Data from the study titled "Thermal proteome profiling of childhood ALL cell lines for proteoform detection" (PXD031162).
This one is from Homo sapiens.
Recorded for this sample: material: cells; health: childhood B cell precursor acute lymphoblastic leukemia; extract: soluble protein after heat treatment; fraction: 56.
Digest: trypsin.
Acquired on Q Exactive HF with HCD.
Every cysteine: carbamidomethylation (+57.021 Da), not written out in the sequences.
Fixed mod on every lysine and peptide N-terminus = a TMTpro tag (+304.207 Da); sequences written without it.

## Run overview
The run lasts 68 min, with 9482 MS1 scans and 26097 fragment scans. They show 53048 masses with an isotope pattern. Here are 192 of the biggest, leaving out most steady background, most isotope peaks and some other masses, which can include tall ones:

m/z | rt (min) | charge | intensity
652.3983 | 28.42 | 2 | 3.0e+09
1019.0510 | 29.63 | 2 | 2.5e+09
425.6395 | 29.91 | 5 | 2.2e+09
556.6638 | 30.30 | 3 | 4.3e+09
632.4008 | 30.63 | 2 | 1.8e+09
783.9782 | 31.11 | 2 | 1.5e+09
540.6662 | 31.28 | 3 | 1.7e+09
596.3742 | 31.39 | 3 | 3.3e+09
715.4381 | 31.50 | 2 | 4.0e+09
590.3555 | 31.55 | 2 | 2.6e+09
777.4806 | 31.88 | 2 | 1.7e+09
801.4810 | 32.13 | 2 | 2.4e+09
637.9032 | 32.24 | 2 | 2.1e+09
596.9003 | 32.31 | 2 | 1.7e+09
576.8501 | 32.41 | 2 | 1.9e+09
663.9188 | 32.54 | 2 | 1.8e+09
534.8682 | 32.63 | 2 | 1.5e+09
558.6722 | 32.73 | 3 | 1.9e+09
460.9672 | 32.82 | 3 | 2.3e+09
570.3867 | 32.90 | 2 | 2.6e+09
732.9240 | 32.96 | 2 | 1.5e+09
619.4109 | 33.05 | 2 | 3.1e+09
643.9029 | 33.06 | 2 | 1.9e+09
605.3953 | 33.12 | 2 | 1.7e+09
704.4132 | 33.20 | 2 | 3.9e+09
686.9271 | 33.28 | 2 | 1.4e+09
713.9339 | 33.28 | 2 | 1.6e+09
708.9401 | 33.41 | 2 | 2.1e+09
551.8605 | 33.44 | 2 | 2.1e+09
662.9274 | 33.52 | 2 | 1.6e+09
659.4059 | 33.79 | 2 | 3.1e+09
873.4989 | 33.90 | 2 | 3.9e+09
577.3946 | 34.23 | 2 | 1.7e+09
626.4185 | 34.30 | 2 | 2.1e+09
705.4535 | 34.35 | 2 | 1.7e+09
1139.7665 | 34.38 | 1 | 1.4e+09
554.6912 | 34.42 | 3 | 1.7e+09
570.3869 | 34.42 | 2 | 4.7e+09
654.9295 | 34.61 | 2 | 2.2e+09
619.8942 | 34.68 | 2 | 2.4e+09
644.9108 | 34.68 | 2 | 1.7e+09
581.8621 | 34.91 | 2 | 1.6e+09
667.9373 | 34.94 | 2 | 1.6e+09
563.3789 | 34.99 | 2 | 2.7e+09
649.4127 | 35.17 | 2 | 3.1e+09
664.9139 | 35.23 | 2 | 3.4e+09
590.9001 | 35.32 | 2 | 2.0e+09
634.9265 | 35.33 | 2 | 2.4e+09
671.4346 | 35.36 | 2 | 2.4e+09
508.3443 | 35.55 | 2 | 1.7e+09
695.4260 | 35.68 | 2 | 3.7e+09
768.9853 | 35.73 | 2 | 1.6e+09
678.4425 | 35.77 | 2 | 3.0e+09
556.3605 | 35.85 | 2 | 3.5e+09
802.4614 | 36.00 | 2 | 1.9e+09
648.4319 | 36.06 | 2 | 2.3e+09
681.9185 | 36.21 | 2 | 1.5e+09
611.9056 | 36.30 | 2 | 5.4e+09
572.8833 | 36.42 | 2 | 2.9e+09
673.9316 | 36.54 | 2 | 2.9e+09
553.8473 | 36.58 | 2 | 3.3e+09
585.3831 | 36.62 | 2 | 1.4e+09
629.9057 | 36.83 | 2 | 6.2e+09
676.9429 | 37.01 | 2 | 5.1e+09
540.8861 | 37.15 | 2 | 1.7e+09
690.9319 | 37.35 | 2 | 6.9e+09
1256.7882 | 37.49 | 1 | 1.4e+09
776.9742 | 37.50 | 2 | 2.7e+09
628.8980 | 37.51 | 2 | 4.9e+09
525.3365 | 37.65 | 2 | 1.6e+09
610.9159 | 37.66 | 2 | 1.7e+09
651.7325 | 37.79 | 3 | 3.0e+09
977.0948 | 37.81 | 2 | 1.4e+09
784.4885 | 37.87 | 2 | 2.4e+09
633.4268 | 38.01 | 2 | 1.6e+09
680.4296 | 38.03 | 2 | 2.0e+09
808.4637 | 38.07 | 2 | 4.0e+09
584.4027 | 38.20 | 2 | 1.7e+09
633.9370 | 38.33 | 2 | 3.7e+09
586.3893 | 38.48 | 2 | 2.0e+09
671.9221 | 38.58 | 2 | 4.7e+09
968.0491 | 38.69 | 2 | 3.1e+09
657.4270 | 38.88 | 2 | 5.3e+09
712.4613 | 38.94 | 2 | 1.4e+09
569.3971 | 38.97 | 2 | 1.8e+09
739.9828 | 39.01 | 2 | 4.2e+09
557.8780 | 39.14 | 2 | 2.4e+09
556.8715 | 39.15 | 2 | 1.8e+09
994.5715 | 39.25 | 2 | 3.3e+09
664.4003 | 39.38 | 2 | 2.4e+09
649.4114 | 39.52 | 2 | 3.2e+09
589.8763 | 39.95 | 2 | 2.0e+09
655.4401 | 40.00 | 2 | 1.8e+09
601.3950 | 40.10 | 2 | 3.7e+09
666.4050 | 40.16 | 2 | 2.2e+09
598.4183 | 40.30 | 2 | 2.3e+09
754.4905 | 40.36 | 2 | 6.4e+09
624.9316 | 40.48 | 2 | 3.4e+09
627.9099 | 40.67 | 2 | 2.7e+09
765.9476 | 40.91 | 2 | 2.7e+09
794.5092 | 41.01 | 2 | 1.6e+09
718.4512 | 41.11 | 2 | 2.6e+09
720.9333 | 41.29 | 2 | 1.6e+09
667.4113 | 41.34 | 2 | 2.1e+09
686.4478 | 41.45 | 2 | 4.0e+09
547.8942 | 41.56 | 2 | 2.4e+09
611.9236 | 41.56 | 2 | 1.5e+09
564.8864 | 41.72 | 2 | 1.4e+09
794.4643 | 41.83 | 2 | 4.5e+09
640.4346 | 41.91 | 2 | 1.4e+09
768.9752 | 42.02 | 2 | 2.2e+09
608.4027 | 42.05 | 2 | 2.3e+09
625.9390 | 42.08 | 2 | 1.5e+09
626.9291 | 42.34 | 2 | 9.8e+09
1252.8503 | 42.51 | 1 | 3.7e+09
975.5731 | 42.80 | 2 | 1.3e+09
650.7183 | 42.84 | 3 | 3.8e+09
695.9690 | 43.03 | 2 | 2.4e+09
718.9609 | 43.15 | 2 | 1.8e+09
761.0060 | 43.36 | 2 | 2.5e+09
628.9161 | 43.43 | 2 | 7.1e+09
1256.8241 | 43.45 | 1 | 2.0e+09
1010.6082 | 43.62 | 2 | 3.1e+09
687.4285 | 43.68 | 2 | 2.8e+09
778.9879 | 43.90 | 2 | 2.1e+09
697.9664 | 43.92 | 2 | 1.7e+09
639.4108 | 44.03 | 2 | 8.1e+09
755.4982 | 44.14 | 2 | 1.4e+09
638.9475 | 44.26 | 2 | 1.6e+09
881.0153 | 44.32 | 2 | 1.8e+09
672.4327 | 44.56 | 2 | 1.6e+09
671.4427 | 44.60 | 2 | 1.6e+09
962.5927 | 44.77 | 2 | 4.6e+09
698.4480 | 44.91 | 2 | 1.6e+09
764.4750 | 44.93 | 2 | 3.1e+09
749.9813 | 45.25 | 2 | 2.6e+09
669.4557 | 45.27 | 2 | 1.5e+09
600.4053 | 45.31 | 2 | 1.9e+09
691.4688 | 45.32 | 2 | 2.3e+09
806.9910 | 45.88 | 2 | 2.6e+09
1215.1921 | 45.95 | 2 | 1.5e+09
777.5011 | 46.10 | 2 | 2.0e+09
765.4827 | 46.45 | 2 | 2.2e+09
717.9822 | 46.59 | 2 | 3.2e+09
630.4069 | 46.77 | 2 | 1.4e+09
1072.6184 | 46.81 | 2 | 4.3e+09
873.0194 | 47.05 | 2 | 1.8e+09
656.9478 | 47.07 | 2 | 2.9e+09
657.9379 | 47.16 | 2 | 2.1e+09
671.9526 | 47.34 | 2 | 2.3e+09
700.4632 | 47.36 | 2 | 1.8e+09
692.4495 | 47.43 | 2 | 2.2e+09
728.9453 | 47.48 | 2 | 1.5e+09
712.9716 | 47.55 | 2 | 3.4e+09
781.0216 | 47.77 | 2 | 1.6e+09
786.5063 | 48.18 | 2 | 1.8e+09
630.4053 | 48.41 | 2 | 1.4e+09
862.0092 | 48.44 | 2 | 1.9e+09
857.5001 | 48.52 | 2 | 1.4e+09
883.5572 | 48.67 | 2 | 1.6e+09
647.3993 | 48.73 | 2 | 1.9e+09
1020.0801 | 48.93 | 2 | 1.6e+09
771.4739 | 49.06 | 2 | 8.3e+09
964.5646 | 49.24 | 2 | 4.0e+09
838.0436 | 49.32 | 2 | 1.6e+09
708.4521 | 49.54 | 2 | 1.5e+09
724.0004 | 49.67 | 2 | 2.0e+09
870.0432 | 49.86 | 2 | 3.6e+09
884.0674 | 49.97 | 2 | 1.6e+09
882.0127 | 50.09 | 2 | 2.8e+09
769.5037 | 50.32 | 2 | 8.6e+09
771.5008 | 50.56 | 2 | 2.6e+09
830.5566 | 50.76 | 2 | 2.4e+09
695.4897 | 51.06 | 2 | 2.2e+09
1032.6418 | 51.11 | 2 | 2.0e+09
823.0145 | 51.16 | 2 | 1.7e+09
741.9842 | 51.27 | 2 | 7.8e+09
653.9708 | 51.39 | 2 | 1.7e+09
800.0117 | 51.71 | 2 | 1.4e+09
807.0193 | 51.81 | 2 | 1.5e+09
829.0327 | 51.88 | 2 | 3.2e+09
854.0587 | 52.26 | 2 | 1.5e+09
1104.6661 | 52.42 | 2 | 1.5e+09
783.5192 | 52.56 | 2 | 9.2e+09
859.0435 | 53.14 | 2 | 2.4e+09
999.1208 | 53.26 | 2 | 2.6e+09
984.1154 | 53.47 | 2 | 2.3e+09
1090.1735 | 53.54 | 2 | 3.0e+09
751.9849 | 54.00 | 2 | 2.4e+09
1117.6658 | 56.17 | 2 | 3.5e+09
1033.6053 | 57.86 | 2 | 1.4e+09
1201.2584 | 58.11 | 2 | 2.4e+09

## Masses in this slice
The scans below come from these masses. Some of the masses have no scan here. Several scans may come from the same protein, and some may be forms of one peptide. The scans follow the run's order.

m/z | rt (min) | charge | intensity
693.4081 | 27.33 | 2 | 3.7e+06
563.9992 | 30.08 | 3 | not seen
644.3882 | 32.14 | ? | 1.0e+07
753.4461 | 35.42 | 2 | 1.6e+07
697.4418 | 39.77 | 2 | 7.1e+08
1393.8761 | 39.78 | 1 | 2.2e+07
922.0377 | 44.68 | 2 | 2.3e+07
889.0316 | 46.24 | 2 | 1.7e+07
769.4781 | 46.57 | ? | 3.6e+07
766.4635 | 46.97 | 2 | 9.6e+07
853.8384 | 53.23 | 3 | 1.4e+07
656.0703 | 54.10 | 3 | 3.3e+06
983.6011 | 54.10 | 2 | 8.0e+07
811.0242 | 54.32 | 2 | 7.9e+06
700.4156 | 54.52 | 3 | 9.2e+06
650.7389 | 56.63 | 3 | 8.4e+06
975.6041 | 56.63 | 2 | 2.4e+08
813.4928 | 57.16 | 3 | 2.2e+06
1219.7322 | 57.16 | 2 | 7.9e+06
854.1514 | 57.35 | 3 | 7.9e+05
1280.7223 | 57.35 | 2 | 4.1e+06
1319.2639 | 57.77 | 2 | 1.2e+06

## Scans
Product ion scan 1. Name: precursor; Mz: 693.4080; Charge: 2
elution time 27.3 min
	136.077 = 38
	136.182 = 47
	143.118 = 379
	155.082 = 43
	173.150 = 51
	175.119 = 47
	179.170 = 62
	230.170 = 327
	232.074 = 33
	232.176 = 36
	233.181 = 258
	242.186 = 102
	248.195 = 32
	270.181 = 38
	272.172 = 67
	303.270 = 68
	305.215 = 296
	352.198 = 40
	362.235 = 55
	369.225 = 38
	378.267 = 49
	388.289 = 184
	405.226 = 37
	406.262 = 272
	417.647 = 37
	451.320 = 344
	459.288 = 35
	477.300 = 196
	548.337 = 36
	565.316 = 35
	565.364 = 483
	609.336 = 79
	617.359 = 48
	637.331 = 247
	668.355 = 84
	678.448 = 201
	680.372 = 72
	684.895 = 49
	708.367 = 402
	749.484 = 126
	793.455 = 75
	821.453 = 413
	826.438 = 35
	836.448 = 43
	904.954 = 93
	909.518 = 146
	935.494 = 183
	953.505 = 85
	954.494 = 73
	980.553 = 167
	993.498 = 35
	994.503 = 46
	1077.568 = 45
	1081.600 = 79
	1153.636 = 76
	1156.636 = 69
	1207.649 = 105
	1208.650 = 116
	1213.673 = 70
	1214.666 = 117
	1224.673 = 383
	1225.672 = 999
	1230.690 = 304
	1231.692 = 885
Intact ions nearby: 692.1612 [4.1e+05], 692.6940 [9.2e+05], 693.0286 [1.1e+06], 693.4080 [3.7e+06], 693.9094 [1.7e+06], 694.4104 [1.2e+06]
Marked peaks:
mz,ion
451.320,y1 +K
565.364,y2 +N
678.448,y3 +I
749.484,y4 +A
909.518,y5 +C
980.553,y6 +A
406.262,b1 +T
477.300,b2 +A
637.331,b3 +C
708.367,b4 +A
821.453,b5 +I
935.494,b6 +N
548.337,y2-NH3
459.288,b2-H2O
378.267,a1
609.336,a3
680.372,a4
793.455,a5
684.895,prec-NH3++
305.215,cleaved tag
Possible sequences: {"TACAINK": "99%"}

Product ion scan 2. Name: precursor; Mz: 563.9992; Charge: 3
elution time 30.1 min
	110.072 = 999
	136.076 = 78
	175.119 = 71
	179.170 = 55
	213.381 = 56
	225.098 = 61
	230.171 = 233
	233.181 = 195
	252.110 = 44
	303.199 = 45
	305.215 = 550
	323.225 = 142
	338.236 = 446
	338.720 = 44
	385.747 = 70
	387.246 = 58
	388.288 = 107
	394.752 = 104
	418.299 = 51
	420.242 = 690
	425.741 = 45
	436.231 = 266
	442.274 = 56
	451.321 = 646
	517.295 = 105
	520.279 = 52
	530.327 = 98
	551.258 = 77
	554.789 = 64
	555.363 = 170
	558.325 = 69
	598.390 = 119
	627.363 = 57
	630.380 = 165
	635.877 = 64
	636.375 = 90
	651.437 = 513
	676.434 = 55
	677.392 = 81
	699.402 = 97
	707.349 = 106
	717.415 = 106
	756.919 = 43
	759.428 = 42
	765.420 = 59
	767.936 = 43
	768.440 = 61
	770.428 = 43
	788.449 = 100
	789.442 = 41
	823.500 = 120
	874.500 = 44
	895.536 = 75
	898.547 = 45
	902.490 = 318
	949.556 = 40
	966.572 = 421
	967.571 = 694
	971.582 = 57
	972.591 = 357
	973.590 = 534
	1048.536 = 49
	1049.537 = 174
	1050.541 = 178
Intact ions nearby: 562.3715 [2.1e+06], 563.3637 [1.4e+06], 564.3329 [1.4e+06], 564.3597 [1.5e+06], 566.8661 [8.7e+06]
Marked peaks:
mz,ion
451.321,y1 +K
651.437,y3 +SL
394.752,y4++ +H
635.877,y9++
420.242,b1 +D
517.295,b2 +P
630.380,b3 +L
717.415,b4 +S
788.449,b5 +A
902.490,b6 +N
520.279,b7++ +H
385.747,y4-H2O++
627.363,y9-NH3++
699.402,b4-H2O
554.789,b8-H2O++
874.500,a6
558.325,prec-NH3+++
225.098,internal-HS
252.110,internal-NH
110.072,immonium H
305.215,cleaved tag
636.375,y9++ 13C
Possible sequences: {"DPLSANHSLK": "99%"}

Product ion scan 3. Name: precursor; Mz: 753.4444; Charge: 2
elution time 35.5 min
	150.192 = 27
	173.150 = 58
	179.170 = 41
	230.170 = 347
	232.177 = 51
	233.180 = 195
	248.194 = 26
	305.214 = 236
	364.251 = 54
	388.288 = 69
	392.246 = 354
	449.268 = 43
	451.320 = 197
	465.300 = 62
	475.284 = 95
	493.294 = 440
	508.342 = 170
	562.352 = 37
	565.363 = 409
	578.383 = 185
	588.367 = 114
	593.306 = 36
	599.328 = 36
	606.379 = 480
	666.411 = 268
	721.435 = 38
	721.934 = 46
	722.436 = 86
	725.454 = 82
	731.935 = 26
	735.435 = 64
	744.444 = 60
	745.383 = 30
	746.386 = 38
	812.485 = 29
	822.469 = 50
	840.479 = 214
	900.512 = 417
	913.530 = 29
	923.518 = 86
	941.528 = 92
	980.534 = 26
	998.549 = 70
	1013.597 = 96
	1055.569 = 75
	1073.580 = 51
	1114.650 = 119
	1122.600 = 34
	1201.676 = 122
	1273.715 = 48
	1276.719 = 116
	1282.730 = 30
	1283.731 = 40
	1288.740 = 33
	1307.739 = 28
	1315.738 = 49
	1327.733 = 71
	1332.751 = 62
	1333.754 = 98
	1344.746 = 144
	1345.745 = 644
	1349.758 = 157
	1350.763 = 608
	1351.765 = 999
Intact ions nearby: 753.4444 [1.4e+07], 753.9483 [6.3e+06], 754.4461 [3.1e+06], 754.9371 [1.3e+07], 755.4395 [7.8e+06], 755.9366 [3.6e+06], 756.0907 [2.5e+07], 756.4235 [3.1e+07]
Marked peaks:
mz,ion
451.320,y1 +K
508.342,y2 +G
565.363,y3 +G
666.411,y4 +T
900.512,y6 +FS
1013.597,y7 +I
1114.650,y8 +T
392.246,b1 +S
493.294,b2 +T
606.379,b3 +I
840.479,b5 +FS
941.528,b6 +T
998.549,b7 +G
1055.569,b8 +G
475.284,b2-H2O
588.367,b3-H2O
735.435,b4-H2O
822.469,b5-H2O
923.518,b6-H2O
980.534,b7-H2O
364.251,a1
465.300,a2
578.383,a3
812.485,a5
913.530,a6
744.444,prec-H2O++
305.214,cleaved tag
Possible sequences: {"STIFSTGGK": "99%"}

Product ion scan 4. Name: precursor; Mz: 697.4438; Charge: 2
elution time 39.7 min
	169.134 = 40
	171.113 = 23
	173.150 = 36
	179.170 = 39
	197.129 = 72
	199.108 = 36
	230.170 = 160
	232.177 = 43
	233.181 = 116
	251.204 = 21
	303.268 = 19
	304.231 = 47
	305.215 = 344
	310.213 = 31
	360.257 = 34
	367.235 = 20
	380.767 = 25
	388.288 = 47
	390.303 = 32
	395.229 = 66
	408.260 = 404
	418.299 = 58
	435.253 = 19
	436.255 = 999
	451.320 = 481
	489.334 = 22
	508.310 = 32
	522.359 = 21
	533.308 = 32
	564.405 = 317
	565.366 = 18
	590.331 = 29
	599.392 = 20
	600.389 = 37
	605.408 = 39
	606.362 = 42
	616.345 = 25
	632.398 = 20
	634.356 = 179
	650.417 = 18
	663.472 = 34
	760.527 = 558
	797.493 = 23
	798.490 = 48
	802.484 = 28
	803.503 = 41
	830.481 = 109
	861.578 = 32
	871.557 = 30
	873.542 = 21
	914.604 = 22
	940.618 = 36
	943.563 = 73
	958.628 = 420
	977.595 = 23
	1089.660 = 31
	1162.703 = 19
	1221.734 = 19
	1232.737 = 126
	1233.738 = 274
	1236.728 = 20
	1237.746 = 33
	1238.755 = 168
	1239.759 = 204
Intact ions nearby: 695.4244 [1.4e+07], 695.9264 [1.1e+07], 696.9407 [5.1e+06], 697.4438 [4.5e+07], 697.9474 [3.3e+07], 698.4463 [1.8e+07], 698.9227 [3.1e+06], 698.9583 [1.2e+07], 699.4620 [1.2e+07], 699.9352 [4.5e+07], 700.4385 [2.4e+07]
Marked peaks:
mz,ion
451.320,y1 +K
564.405,y2 +I
663.472,y3 +V
760.527,y4 +P
380.767,y4++
861.578,y5 +T
958.628,y6 +P
436.255,b1 +M
533.308,b2 +P
634.356,b3 +T
830.481,b5 +PV
943.563,b6 +I
940.618,y6-H2O
616.345,b3-H2O
408.260,a1
606.362,a3
802.484,a5
169.134,internal-PV-CO
171.113,internal-PT-CO
197.129,internal-PV
199.108,internal-PT
310.213,internal-PVI
395.229,internal-PTPV
508.310,internal-PTPVI
305.215,cleaved tag
Possible sequences: {"MPTPVIK": "99%"}

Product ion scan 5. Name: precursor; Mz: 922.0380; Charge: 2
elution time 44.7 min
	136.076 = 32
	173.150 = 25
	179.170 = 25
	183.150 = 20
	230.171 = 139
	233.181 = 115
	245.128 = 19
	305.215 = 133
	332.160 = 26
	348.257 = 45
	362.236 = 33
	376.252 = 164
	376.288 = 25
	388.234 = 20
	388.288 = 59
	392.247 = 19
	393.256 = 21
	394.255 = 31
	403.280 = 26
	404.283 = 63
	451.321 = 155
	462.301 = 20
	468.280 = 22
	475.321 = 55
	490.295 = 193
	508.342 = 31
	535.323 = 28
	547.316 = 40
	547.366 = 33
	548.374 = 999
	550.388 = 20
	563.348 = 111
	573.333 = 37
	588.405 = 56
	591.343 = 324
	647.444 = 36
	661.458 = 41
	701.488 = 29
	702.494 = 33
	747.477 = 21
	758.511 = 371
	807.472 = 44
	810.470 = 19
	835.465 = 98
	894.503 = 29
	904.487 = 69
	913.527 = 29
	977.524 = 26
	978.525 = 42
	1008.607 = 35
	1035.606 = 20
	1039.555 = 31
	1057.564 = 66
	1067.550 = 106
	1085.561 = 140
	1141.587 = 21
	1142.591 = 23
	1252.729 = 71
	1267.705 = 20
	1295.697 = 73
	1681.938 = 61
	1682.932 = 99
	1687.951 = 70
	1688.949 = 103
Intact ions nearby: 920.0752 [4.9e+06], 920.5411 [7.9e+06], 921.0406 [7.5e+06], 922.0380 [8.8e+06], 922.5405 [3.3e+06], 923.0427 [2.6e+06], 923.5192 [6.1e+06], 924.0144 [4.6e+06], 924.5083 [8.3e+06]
Marked peaks:
mz,ion
451.321,y1 +K
548.374,y2 +P
661.458,y3 +L
758.511,y4 +P
1008.607,y6 +SY
1252.729,y8 +PF
376.252,b1 +A
490.295,b2 +N
591.343,b3 +T
835.465,b5 +PF
1085.561,b7 +SY
1295.697,b9 +PL
573.333,b3-H2O
904.487,b6-H2O
1067.550,b7-H2O
348.257,a1
462.301,a2
563.348,a3
807.472,a5
1057.564,a7
1267.705,a9
913.527,prec-NH3++
245.128,internal-PF
332.160,internal-PFS
136.076,immonium Y
305.215,cleaved tag
Possible sequences: {"ANTPFSYPLPK": "99%"}

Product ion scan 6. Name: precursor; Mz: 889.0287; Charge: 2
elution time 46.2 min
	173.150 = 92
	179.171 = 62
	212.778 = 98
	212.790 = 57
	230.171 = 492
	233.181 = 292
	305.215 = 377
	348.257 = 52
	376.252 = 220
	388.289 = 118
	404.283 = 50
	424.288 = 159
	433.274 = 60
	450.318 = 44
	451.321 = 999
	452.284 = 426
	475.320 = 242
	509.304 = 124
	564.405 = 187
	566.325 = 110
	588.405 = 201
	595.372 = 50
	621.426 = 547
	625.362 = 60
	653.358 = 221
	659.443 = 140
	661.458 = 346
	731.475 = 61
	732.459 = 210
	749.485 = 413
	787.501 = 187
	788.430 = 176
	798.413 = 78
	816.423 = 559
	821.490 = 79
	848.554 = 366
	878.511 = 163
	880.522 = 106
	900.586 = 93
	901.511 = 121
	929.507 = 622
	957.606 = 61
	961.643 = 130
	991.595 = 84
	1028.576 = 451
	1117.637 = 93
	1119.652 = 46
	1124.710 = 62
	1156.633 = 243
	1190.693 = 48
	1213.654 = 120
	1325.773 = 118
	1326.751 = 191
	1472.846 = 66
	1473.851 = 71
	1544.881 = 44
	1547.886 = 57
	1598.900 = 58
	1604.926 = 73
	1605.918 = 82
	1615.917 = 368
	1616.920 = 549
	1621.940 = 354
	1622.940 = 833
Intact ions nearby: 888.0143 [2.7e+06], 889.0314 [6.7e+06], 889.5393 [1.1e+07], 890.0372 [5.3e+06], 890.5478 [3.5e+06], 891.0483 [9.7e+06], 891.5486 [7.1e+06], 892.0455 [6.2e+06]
Marked peaks:
mz,ion
451.321,y1 +K
564.405,y2 +L
621.426,y3 +G
749.485,y4 +Q
848.554,y5 +V
961.643,y6 +I
1124.710,y7 +Y
1325.773,y10 +GGS
452.284,b1 +F
509.304,b2 +G
566.325,b3 +G
653.358,b4 +S
816.423,b5 +Y
929.507,b6 +I
1028.576,b7 +V
1156.633,b8 +Q
1213.654,b9 +G
1326.751,b10 +L
731.475,y4-H2O
732.459,y4-NH3
798.413,b5-H2O
424.288,a1
625.362,a4
788.430,a5
901.511,a6
880.522,prec-NH3++
305.215,cleaved tag
Possible sequences: {"FGGSYIVQGLK": "99%"}
Likely interfering peptide: AVLAQLGCPIK, charge 2, m/z 889.55; its peaks: b2 475.320, b3 588.405, b4 659.443, y3 661.458, b5 787.501, y4 821.490, y5 878.511, b6 900.586, b7 957.606, y6 991.595, b8 1117.637, y7 1119.652, y8 1190.693

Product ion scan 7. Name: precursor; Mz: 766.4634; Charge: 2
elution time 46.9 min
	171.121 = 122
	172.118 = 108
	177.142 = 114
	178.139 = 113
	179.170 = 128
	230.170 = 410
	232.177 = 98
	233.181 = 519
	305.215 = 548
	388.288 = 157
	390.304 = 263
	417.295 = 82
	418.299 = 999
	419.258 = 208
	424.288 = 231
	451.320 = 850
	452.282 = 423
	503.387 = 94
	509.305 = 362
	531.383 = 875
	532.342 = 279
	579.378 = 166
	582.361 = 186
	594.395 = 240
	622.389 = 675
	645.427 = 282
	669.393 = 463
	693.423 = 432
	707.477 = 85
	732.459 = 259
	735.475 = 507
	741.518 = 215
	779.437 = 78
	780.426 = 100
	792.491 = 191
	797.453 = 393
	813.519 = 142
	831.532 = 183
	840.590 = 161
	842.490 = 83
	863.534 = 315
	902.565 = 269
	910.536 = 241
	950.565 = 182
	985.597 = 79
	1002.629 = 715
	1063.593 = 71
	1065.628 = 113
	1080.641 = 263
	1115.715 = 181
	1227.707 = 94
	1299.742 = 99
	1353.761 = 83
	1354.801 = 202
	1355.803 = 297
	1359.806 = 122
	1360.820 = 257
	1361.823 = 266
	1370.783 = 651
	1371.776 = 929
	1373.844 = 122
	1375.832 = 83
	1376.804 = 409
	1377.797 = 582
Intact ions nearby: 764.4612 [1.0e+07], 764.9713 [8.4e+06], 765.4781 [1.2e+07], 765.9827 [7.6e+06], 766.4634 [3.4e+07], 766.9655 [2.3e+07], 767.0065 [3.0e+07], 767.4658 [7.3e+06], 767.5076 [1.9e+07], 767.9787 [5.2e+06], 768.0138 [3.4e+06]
Marked peaks:
mz,ion
451.320,y1 +K
582.361,y2 +M
669.393,y3 +S
797.453,y4 +Q
910.536,y5 +I
1080.641,y7 +GL
452.282,b1 +F
509.305,b2 +G
622.389,b3 +L
735.475,b4 +I
863.534,b5 +Q
950.565,b6 +S
779.437,y4-H2O
780.426,y4-NH3
1063.593,b7-H2O
424.288,a1
594.395,a3
707.477,a4
305.215,cleaved tag
Possible sequences: {"FGLIQSMK": "99%"}

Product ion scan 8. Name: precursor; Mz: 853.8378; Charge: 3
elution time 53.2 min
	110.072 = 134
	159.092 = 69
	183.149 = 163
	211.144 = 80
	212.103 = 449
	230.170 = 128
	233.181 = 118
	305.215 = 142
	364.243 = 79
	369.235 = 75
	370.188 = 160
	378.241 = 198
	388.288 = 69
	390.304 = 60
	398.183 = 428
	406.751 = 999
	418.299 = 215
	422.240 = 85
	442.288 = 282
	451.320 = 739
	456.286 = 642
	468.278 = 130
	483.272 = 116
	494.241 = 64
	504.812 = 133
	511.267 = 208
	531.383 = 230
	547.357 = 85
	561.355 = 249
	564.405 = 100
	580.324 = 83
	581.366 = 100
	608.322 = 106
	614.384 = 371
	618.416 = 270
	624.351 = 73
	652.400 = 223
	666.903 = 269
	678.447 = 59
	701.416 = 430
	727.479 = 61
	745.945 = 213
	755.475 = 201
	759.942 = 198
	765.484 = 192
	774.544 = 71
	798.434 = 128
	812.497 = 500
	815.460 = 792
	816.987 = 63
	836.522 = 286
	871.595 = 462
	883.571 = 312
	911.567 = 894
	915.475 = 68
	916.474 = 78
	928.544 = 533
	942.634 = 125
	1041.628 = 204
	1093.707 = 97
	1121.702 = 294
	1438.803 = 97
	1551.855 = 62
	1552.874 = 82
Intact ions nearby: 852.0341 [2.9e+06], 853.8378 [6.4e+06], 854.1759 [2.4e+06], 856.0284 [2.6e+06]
Marked peaks:
mz,ion
451.320,y1 +K
614.384,y2 +Y
701.416,y3 +S
815.460,y4 +N
928.544,y5 +I
1041.628,y6 +L
1438.803,y9 +PNW
418.299,b1 +L
531.383,b2 +L
618.416,b3 +S
755.475,b4 +H
378.241,b4++
812.497,b5 +G
406.751,b5++
911.567,b6 +V
456.286,b6++
504.812,b7++ +P
1121.702,b8 +L
561.355,b8++
666.903,b10++ +PN
759.942,b11++ +W
798.434,y4-NH3
369.235,b4-H2O++
390.304,a1
727.479,a4
883.571,a6
1093.707,a8
183.149,internal-PL-CO
211.144,internal-PL
212.103,internal-PN
398.183,internal-PNW
422.240,internal-PLPN
511.267,internal-LPNW
608.322,internal-PLPNW
624.351,internal-PNWLI
110.072,immonium H
159.092,immonium W
305.215,cleaved tag
Possible sequences: {"LLSHGVPLPNWLINSYK": "99%"}

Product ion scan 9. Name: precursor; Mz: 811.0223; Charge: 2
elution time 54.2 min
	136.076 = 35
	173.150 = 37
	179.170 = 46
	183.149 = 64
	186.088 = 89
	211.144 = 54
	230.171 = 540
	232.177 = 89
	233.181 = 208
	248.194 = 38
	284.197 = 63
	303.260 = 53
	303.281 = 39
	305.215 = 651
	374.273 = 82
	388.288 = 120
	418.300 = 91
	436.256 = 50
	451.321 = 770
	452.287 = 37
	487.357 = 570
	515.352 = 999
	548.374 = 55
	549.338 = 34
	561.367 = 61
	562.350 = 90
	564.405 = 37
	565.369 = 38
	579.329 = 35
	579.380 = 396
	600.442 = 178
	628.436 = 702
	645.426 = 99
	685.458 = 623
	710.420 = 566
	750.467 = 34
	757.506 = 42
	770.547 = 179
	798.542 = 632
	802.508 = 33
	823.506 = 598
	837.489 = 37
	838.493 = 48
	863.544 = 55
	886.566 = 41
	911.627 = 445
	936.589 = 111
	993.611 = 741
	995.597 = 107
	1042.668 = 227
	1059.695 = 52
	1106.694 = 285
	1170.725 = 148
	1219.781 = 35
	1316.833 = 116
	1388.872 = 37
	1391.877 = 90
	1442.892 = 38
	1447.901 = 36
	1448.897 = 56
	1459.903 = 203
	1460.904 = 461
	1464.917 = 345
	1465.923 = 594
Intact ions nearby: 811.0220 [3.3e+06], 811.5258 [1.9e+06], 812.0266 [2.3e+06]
Marked peaks:
mz,ion
451.321,y1 +K
579.380,y2 +Q
710.420,y3 +M
823.506,y4 +L
936.589,y5 +I
993.611,y6 +G
1106.694,y7 +I
1219.781,y8 +I
515.352,b2 +PI
628.436,b3 +I
685.458,b4 +G
798.542,b5 +I
911.627,b6 +L
1042.668,b7 +M
1170.725,b8 +Q
561.367,y2-H2O
562.350,y2-NH3
374.273,a1
487.357,a2
600.442,a3
770.547,a5
802.508,prec-NH3++
284.197,internal-IIG
305.215,cleaved tag
Possible sequences: {"PIIGILMQK": "99%"}

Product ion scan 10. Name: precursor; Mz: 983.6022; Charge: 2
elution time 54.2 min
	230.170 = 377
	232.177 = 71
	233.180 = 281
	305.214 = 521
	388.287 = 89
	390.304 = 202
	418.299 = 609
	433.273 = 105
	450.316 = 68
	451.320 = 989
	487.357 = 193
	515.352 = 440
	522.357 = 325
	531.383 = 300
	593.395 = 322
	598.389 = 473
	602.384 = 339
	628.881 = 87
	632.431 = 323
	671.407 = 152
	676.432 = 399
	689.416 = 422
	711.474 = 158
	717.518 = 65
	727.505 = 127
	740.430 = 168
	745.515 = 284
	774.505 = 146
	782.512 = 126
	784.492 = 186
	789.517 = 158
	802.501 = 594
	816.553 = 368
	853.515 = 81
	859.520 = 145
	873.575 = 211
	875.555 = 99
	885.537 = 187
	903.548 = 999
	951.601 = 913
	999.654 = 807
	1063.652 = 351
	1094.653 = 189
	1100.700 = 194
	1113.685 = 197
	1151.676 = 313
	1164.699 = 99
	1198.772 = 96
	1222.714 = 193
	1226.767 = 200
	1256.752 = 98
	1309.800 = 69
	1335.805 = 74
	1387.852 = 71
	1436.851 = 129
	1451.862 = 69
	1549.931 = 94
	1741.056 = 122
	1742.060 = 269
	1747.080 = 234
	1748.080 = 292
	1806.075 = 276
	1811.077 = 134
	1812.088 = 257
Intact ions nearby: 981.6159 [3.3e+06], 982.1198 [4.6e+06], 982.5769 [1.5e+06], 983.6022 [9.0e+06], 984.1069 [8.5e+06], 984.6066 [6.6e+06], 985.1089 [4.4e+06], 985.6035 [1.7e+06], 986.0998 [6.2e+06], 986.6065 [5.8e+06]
Marked peaks:
mz,ion
451.320,y1 +K
522.357,y2 +A
593.395,y3 +A
740.430,y4 +M[Oxidation]
853.515,y5 +I
1063.652,y7 +PL
1164.699,y8 +T
515.352,b2 +PL
602.384,b3 +S
689.416,b4 +S
802.501,b5 +L
903.548,b6 +T
1113.685,b8 +PL
1226.767,b9 +I
676.432,y4-CH4SO
789.517,y5-CH4SO
999.654,y7-CH4SO
1100.700,y8-CH4SO
1387.852,y11-CH4SO
671.407,b4-H2O
784.492,b5-H2O
885.537,b6-H2O
1309.800,b10-CH4SO
487.357,a2
774.505,a5
875.555,a6
1198.772,a9
951.601,prec-CH4SO++
305.214,cleaved tag
Possible sequences: {"PLSSLTPLIM[Oxidation]AAK": "98%"}

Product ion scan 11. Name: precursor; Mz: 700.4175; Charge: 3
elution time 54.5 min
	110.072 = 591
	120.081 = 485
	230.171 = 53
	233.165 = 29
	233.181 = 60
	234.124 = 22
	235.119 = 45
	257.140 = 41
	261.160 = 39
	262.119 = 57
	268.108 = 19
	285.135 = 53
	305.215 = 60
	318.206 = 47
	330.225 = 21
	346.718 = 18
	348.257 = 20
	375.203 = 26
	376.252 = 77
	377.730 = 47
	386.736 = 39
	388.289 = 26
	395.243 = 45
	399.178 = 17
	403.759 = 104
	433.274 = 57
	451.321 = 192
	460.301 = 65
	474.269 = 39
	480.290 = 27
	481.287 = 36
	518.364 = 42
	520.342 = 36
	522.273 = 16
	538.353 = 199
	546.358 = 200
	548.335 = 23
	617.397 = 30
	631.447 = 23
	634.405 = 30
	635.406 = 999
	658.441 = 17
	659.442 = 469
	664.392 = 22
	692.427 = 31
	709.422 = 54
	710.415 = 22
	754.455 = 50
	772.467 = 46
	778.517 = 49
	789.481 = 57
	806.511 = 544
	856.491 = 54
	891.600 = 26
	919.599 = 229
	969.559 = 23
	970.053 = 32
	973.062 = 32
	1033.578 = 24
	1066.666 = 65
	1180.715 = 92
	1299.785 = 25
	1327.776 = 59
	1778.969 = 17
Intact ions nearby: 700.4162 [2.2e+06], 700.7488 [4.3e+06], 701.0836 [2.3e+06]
Marked peaks:
mz,ion
451.321,y1 +K
538.353,y2 +S
635.406,y3 +P
318.206,y3++
772.467,y4 +H
386.736,y4++
1033.578,y6 +NF
376.252,b1 +A
433.274,b2 +G
546.358,b3 +L
659.442,b4 +L
806.511,b5 +F
919.599,b6 +I
1066.666,b7 +F
1180.715,b8 +N
1327.776,b9 +F
520.342,y2-H2O
617.397,y3-H2O
754.455,y4-H2O
377.730,y4-H2O++
348.257,a1
518.364,a3
631.447,a4
778.517,a5
891.600,a6
1299.785,a9
233.165,internal-LF-CO
234.124,internal-FN-CO
235.119,internal-HP
257.140,internal-FH-CO
261.160,internal-LF
262.119,internal-FN
285.135,internal-FH
375.203,internal-IFN
399.178,internal-NFH
522.273,internal-FIFN
110.072,immonium H
120.081,immonium F
305.215,cleaved tag
Possible sequences: {"AGLLFIFNFHPSK": "99%"}

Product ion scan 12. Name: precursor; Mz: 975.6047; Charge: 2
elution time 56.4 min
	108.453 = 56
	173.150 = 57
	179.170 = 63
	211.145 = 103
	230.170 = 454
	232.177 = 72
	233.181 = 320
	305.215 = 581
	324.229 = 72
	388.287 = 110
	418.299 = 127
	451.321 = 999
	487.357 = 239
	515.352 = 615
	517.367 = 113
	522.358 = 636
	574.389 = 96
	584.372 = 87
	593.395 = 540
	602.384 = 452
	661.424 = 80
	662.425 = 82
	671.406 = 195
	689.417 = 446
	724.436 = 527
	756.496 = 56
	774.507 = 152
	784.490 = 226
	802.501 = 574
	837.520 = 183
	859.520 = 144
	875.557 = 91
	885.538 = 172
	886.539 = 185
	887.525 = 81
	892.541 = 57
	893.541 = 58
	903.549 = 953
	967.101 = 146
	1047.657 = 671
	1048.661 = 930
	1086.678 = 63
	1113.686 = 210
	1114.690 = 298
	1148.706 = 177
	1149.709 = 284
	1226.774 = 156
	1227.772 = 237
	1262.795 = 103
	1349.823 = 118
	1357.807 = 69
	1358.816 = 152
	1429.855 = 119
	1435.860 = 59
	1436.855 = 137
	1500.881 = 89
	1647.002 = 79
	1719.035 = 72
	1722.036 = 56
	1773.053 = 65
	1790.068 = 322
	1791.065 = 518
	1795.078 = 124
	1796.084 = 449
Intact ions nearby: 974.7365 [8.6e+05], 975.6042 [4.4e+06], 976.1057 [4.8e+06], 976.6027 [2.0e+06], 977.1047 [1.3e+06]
Against scan 10, this peptide measures about 16.00 Da lighter. The peaks in common include scan 10's b4, b5, b6, b8, b9, y1, y2 and y3. Moved by the same mass: that scan's y4 to 724.436, y5 to 837.520, y7 to 1047.657, y8 to 1148.706.
Marked peaks:
mz,ion
451.321,y1 +K
522.358,y2 +A
593.395,y3 +A
724.436,y4 +M
837.520,y5 +I
1047.657,y7 +PL
1148.706,y8 +T
1435.860,y11 +SSL
515.352,b2 +PL
602.384,b3 +S
689.417,b4 +S
802.501,b5 +L
903.549,b6 +T
1113.686,b8 +PL
1226.774,b9 +I
1357.807,b10 +M
584.372,b3-H2O
671.406,b4-H2O
784.490,b5-H2O
885.538,b6-H2O
487.357,a2
574.389,a3
661.424,a4
774.507,a5
875.557,a6
211.145,internal-PL
324.229,internal-PLI
305.215,cleaved tag
886.539,b6-H2O 13C
Possible sequences: {"PLSSLTPLIMAAK": "99%"}

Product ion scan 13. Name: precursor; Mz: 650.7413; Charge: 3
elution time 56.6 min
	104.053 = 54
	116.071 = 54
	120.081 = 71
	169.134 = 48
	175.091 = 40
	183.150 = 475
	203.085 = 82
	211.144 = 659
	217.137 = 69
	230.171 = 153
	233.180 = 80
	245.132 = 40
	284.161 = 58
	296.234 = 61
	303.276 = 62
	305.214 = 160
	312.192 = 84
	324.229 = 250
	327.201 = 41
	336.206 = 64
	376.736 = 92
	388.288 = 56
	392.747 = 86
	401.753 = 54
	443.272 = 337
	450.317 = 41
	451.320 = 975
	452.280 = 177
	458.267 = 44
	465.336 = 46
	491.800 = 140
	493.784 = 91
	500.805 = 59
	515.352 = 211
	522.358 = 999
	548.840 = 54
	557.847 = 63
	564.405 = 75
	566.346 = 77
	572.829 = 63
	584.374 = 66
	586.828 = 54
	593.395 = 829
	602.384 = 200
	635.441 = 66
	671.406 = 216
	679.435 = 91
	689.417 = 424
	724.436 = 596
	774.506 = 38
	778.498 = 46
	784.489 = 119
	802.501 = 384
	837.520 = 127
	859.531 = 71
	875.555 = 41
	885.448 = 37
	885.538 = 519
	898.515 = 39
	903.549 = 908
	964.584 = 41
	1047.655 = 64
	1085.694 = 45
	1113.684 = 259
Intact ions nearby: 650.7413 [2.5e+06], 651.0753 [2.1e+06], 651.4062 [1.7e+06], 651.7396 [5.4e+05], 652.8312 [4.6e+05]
Same neutral mass as scan 12, at another charge and at about the same time. Recurring here: that scan's b6, b8, y1, y2, y3, y4, y5 and y7.
Marked peaks:
mz,ion
451.320,y1 +K
522.358,y2 +A
593.395,y3 +A
724.436,y4 +M
837.520,y5 +I
1047.655,y7 +PL
515.352,b2 +PL
602.384,b3 +S
689.417,b4 +S
802.501,b5 +L
903.549,b6 +T
1113.684,b8 +PL
566.346,y8-NH3++
584.374,b3-H2O
671.406,b4-H2O
784.489,b5-H2O
885.538,b6-H2O
774.506,a5
875.555,a6
1085.694,a8
175.091,internal-MA-CO
183.150,internal-PL-CO
203.085,internal-MA
211.144,internal-PL
217.137,internal-IM-CO
245.132,internal-IM
312.192,internal-LTP
324.229,internal-PLI
104.053,immonium M
305.214,cleaved tag
Possible sequences: {"PLSSLTPLIMAAK": "90%"}

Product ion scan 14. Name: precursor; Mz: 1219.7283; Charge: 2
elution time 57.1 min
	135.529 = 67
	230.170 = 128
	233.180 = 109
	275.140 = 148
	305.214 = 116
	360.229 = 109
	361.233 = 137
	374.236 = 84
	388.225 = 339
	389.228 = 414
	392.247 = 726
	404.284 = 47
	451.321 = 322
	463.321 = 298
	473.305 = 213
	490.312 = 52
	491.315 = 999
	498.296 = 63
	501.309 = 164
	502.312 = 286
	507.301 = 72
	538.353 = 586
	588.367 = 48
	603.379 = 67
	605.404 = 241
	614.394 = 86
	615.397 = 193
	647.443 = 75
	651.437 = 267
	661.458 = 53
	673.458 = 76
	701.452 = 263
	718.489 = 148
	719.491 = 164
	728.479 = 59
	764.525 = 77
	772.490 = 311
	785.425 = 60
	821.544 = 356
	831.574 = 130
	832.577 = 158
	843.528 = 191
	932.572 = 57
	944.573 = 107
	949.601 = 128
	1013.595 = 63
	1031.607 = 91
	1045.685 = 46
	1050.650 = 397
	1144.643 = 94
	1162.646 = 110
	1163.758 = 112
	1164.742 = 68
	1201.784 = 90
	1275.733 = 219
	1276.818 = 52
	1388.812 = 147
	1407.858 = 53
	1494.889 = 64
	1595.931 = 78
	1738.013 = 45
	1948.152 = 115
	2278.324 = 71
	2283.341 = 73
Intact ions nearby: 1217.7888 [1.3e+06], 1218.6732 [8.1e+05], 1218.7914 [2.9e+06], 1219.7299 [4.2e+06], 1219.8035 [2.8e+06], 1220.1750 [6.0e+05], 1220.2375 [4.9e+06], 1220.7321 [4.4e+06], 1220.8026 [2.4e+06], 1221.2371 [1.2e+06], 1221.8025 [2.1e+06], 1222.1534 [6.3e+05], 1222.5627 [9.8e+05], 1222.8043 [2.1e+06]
Marked peaks:
mz,ion
451.321,y1 +K
538.353,y2 +S
651.437,y3 +I
764.525,y4 +L
821.544,y5 +G
949.601,y6 +Q
1050.650,y7 +T
1276.818,y9 +LI
1407.858,y10 +M
1494.889,y11 +S
1595.931,y12 +T
1738.013,y14 +AA
1948.152,y16 +PL
392.247,b1 +S
491.315,b2 +V
588.367,b3 +P
701.452,b4 +L
772.490,b5 +A
843.528,b6 +A
944.573,b7 +T
1031.607,b8 +S
1162.646,b9 +M
1275.733,b10 +L
1388.812,b11 +I
932.572,y6-NH3
473.305,b2-H2O
1013.595,b8-H2O
1144.643,b9-H2O
463.321,a2
673.458,a4
305.214,cleaved tag
Possible sequences: {"SVPLAATSMLITQGLISK": "99%"}

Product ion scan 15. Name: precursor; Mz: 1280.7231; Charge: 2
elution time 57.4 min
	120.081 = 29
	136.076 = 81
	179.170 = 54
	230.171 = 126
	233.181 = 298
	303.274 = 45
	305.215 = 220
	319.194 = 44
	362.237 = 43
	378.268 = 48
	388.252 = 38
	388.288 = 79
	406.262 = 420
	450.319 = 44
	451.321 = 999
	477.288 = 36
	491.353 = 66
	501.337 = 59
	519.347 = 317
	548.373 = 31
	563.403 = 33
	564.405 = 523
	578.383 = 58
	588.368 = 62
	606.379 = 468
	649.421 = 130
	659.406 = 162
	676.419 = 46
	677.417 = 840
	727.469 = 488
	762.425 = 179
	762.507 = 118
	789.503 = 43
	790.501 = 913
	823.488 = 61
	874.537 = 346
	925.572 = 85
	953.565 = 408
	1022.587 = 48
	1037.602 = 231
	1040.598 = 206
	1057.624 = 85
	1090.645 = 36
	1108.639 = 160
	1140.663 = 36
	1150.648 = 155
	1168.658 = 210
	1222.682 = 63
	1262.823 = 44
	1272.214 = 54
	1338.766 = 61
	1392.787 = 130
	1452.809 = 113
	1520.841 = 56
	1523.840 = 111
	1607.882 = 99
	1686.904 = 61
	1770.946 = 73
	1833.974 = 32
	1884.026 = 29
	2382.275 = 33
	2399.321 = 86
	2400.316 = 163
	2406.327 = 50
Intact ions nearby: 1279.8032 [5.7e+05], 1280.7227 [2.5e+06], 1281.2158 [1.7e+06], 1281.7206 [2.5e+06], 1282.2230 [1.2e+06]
Marked peaks:
mz,ion
451.321,y1 +K
564.405,y2 +L
727.469,y3 +Y
874.537,y4 +F
1037.602,y5 +Y
1108.639,y6 +A
1222.682,y7 +N
1392.787,y9 +LG
1520.841,y10 +Q
1607.882,y11 +S
1770.946,y12 +Y
1884.026,y13 +I
406.262,b1 +T
519.347,b2 +L
606.379,b3 +S
677.417,b4 +A
790.501,b5 +I
953.565,b6 +Y
1040.598,b7 +S
1168.658,b8 +Q
1338.766,b10 +LG
1452.809,b11 +N
1523.840,b12 +A
1686.904,b13 +Y
1833.974,b14 +F
501.337,b2-H2O
588.368,b3-H2O
659.406,b4-H2O
1022.587,b7-H2O
1150.648,b8-H2O
378.268,a1
491.353,a2
578.383,a3
649.421,a4
762.507,a5
925.572,a6
1140.663,a8
1272.214,prec-NH3++
120.081,immonium F
136.076,immonium Y
305.215,cleaved tag
Possible sequences: {"TLSAIYSQLGNAYFYLK": "99%"}

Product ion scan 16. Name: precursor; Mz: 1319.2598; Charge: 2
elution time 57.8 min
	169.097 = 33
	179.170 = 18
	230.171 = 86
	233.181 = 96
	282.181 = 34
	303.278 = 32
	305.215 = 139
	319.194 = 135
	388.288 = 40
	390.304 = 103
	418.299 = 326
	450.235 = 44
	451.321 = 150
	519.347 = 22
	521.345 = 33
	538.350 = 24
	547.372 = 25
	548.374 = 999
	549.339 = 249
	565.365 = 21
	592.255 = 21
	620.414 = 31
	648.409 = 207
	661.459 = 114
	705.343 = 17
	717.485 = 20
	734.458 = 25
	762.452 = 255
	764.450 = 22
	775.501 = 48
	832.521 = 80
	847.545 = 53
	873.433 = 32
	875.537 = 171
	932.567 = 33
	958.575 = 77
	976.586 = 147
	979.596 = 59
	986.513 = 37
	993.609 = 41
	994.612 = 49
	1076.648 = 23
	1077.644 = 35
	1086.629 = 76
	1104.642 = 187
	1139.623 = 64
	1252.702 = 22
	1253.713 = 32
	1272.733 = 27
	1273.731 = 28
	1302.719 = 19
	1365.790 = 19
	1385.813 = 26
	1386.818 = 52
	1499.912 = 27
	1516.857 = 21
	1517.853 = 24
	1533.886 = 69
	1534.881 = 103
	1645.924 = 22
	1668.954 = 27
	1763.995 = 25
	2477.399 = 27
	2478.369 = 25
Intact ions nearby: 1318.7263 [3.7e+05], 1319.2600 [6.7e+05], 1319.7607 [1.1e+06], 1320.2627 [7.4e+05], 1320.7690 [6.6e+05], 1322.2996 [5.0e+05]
Marked peaks:
mz,ion
451.321,y1 +K
548.374,y2 +P
661.459,y3 +L
775.501,y4 +N
832.521,y5 +G
979.596,y6 +F
1139.623,y7 +C
1252.702,y8 +L
1365.790,y9 +L
1533.886,y11 +PA
418.299,b1 +L
549.339,b2 +M
648.409,b3 +V
762.452,b4 +N
875.537,b5 +L
976.586,b6 +T
1104.642,b7 +Q
1272.733,b9 +PA
1385.813,b10 +L
1516.857,y11-NH3
958.575,b6-H2O
1086.629,b7-H2O
390.304,a1
521.345,a2
620.414,a3
734.458,a4
847.545,a5
1076.648,a7
169.097,internal-PA
282.181,internal-PAL
305.215,cleaved tag
1253.713,y8 13C
1273.731,b9 13C
1517.853,y11-NH3 13C
1534.881,y11 13C
Possible sequences: {"LMVNLTQPALLCFGNLPK": "99%"}

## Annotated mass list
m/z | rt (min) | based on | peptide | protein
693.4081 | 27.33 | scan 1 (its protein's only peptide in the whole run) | TACAINK | FAM98A (or a close relative) (rests on one peptide)
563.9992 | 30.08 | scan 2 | DPLSANHSLK | PAK2
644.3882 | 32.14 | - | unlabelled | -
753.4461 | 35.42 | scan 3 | STIFSTGGK | PAK2
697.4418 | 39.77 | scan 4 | MPTPVIK | FH
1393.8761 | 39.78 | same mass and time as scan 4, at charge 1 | MPTPVIK | FH
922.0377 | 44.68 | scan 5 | ANTPFSYPLPK | IST1
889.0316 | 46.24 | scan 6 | FGGSYIVQGLK | TIMELESS
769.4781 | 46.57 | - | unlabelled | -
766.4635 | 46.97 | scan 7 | FGLIQSMK | IST1
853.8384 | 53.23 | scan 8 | LLSHGVPLPNWLINSYK | NUP160
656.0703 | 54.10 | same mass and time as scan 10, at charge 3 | PLSSLTPLIM[Oxidation]AAK | PAK2
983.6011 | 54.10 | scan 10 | PLSSLTPLIM[Oxidation]AAK | PAK2
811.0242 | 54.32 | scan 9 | PIIGILMQK | GGH
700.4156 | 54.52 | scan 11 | AGLLFIFNFHPSK | GBE1
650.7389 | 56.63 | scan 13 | PLSSLTPLIMAAK | PAK2
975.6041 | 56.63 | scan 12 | PLSSLTPLIMAAK | PAK2
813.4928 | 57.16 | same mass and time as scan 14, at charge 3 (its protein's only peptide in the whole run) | SVPLAATSMLITQGLISK | OCIAD1 (rests on one peptide)
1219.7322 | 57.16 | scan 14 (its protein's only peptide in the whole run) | SVPLAATSMLITQGLISK | OCIAD1 (rests on one peptide)
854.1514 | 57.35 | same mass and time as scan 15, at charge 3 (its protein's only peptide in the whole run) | TLSAIYSQLGNAYFYLK | GPSM1 (rests on one peptide)
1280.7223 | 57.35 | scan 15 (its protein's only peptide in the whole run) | TLSAIYSQLGNAYFYLK | GPSM1 (rests on one peptide)
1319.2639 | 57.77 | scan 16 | LMVNLTQPALLCFGNLPK | TIMELESS

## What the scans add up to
- Scans 2, 3, 10, 12 and 13: 3 peptides of Serine/threonine-protein kinase PAK 2 (PAK2, Q13177). These scans cover residues 20-38 and 505-517 of its 524 residues.
- Scans 5 and 7: 2 peptides of IST1 homolog (IST1, P53990). These scans cover residues 83-90 and 239-249 of its 364 residues.
- Scans 6 and 16: 2 peptides of Protein timeless homolog (TIMELESS, Q9UNS1). These scans cover residues 85-102 and 278-288 of its 1208 residues.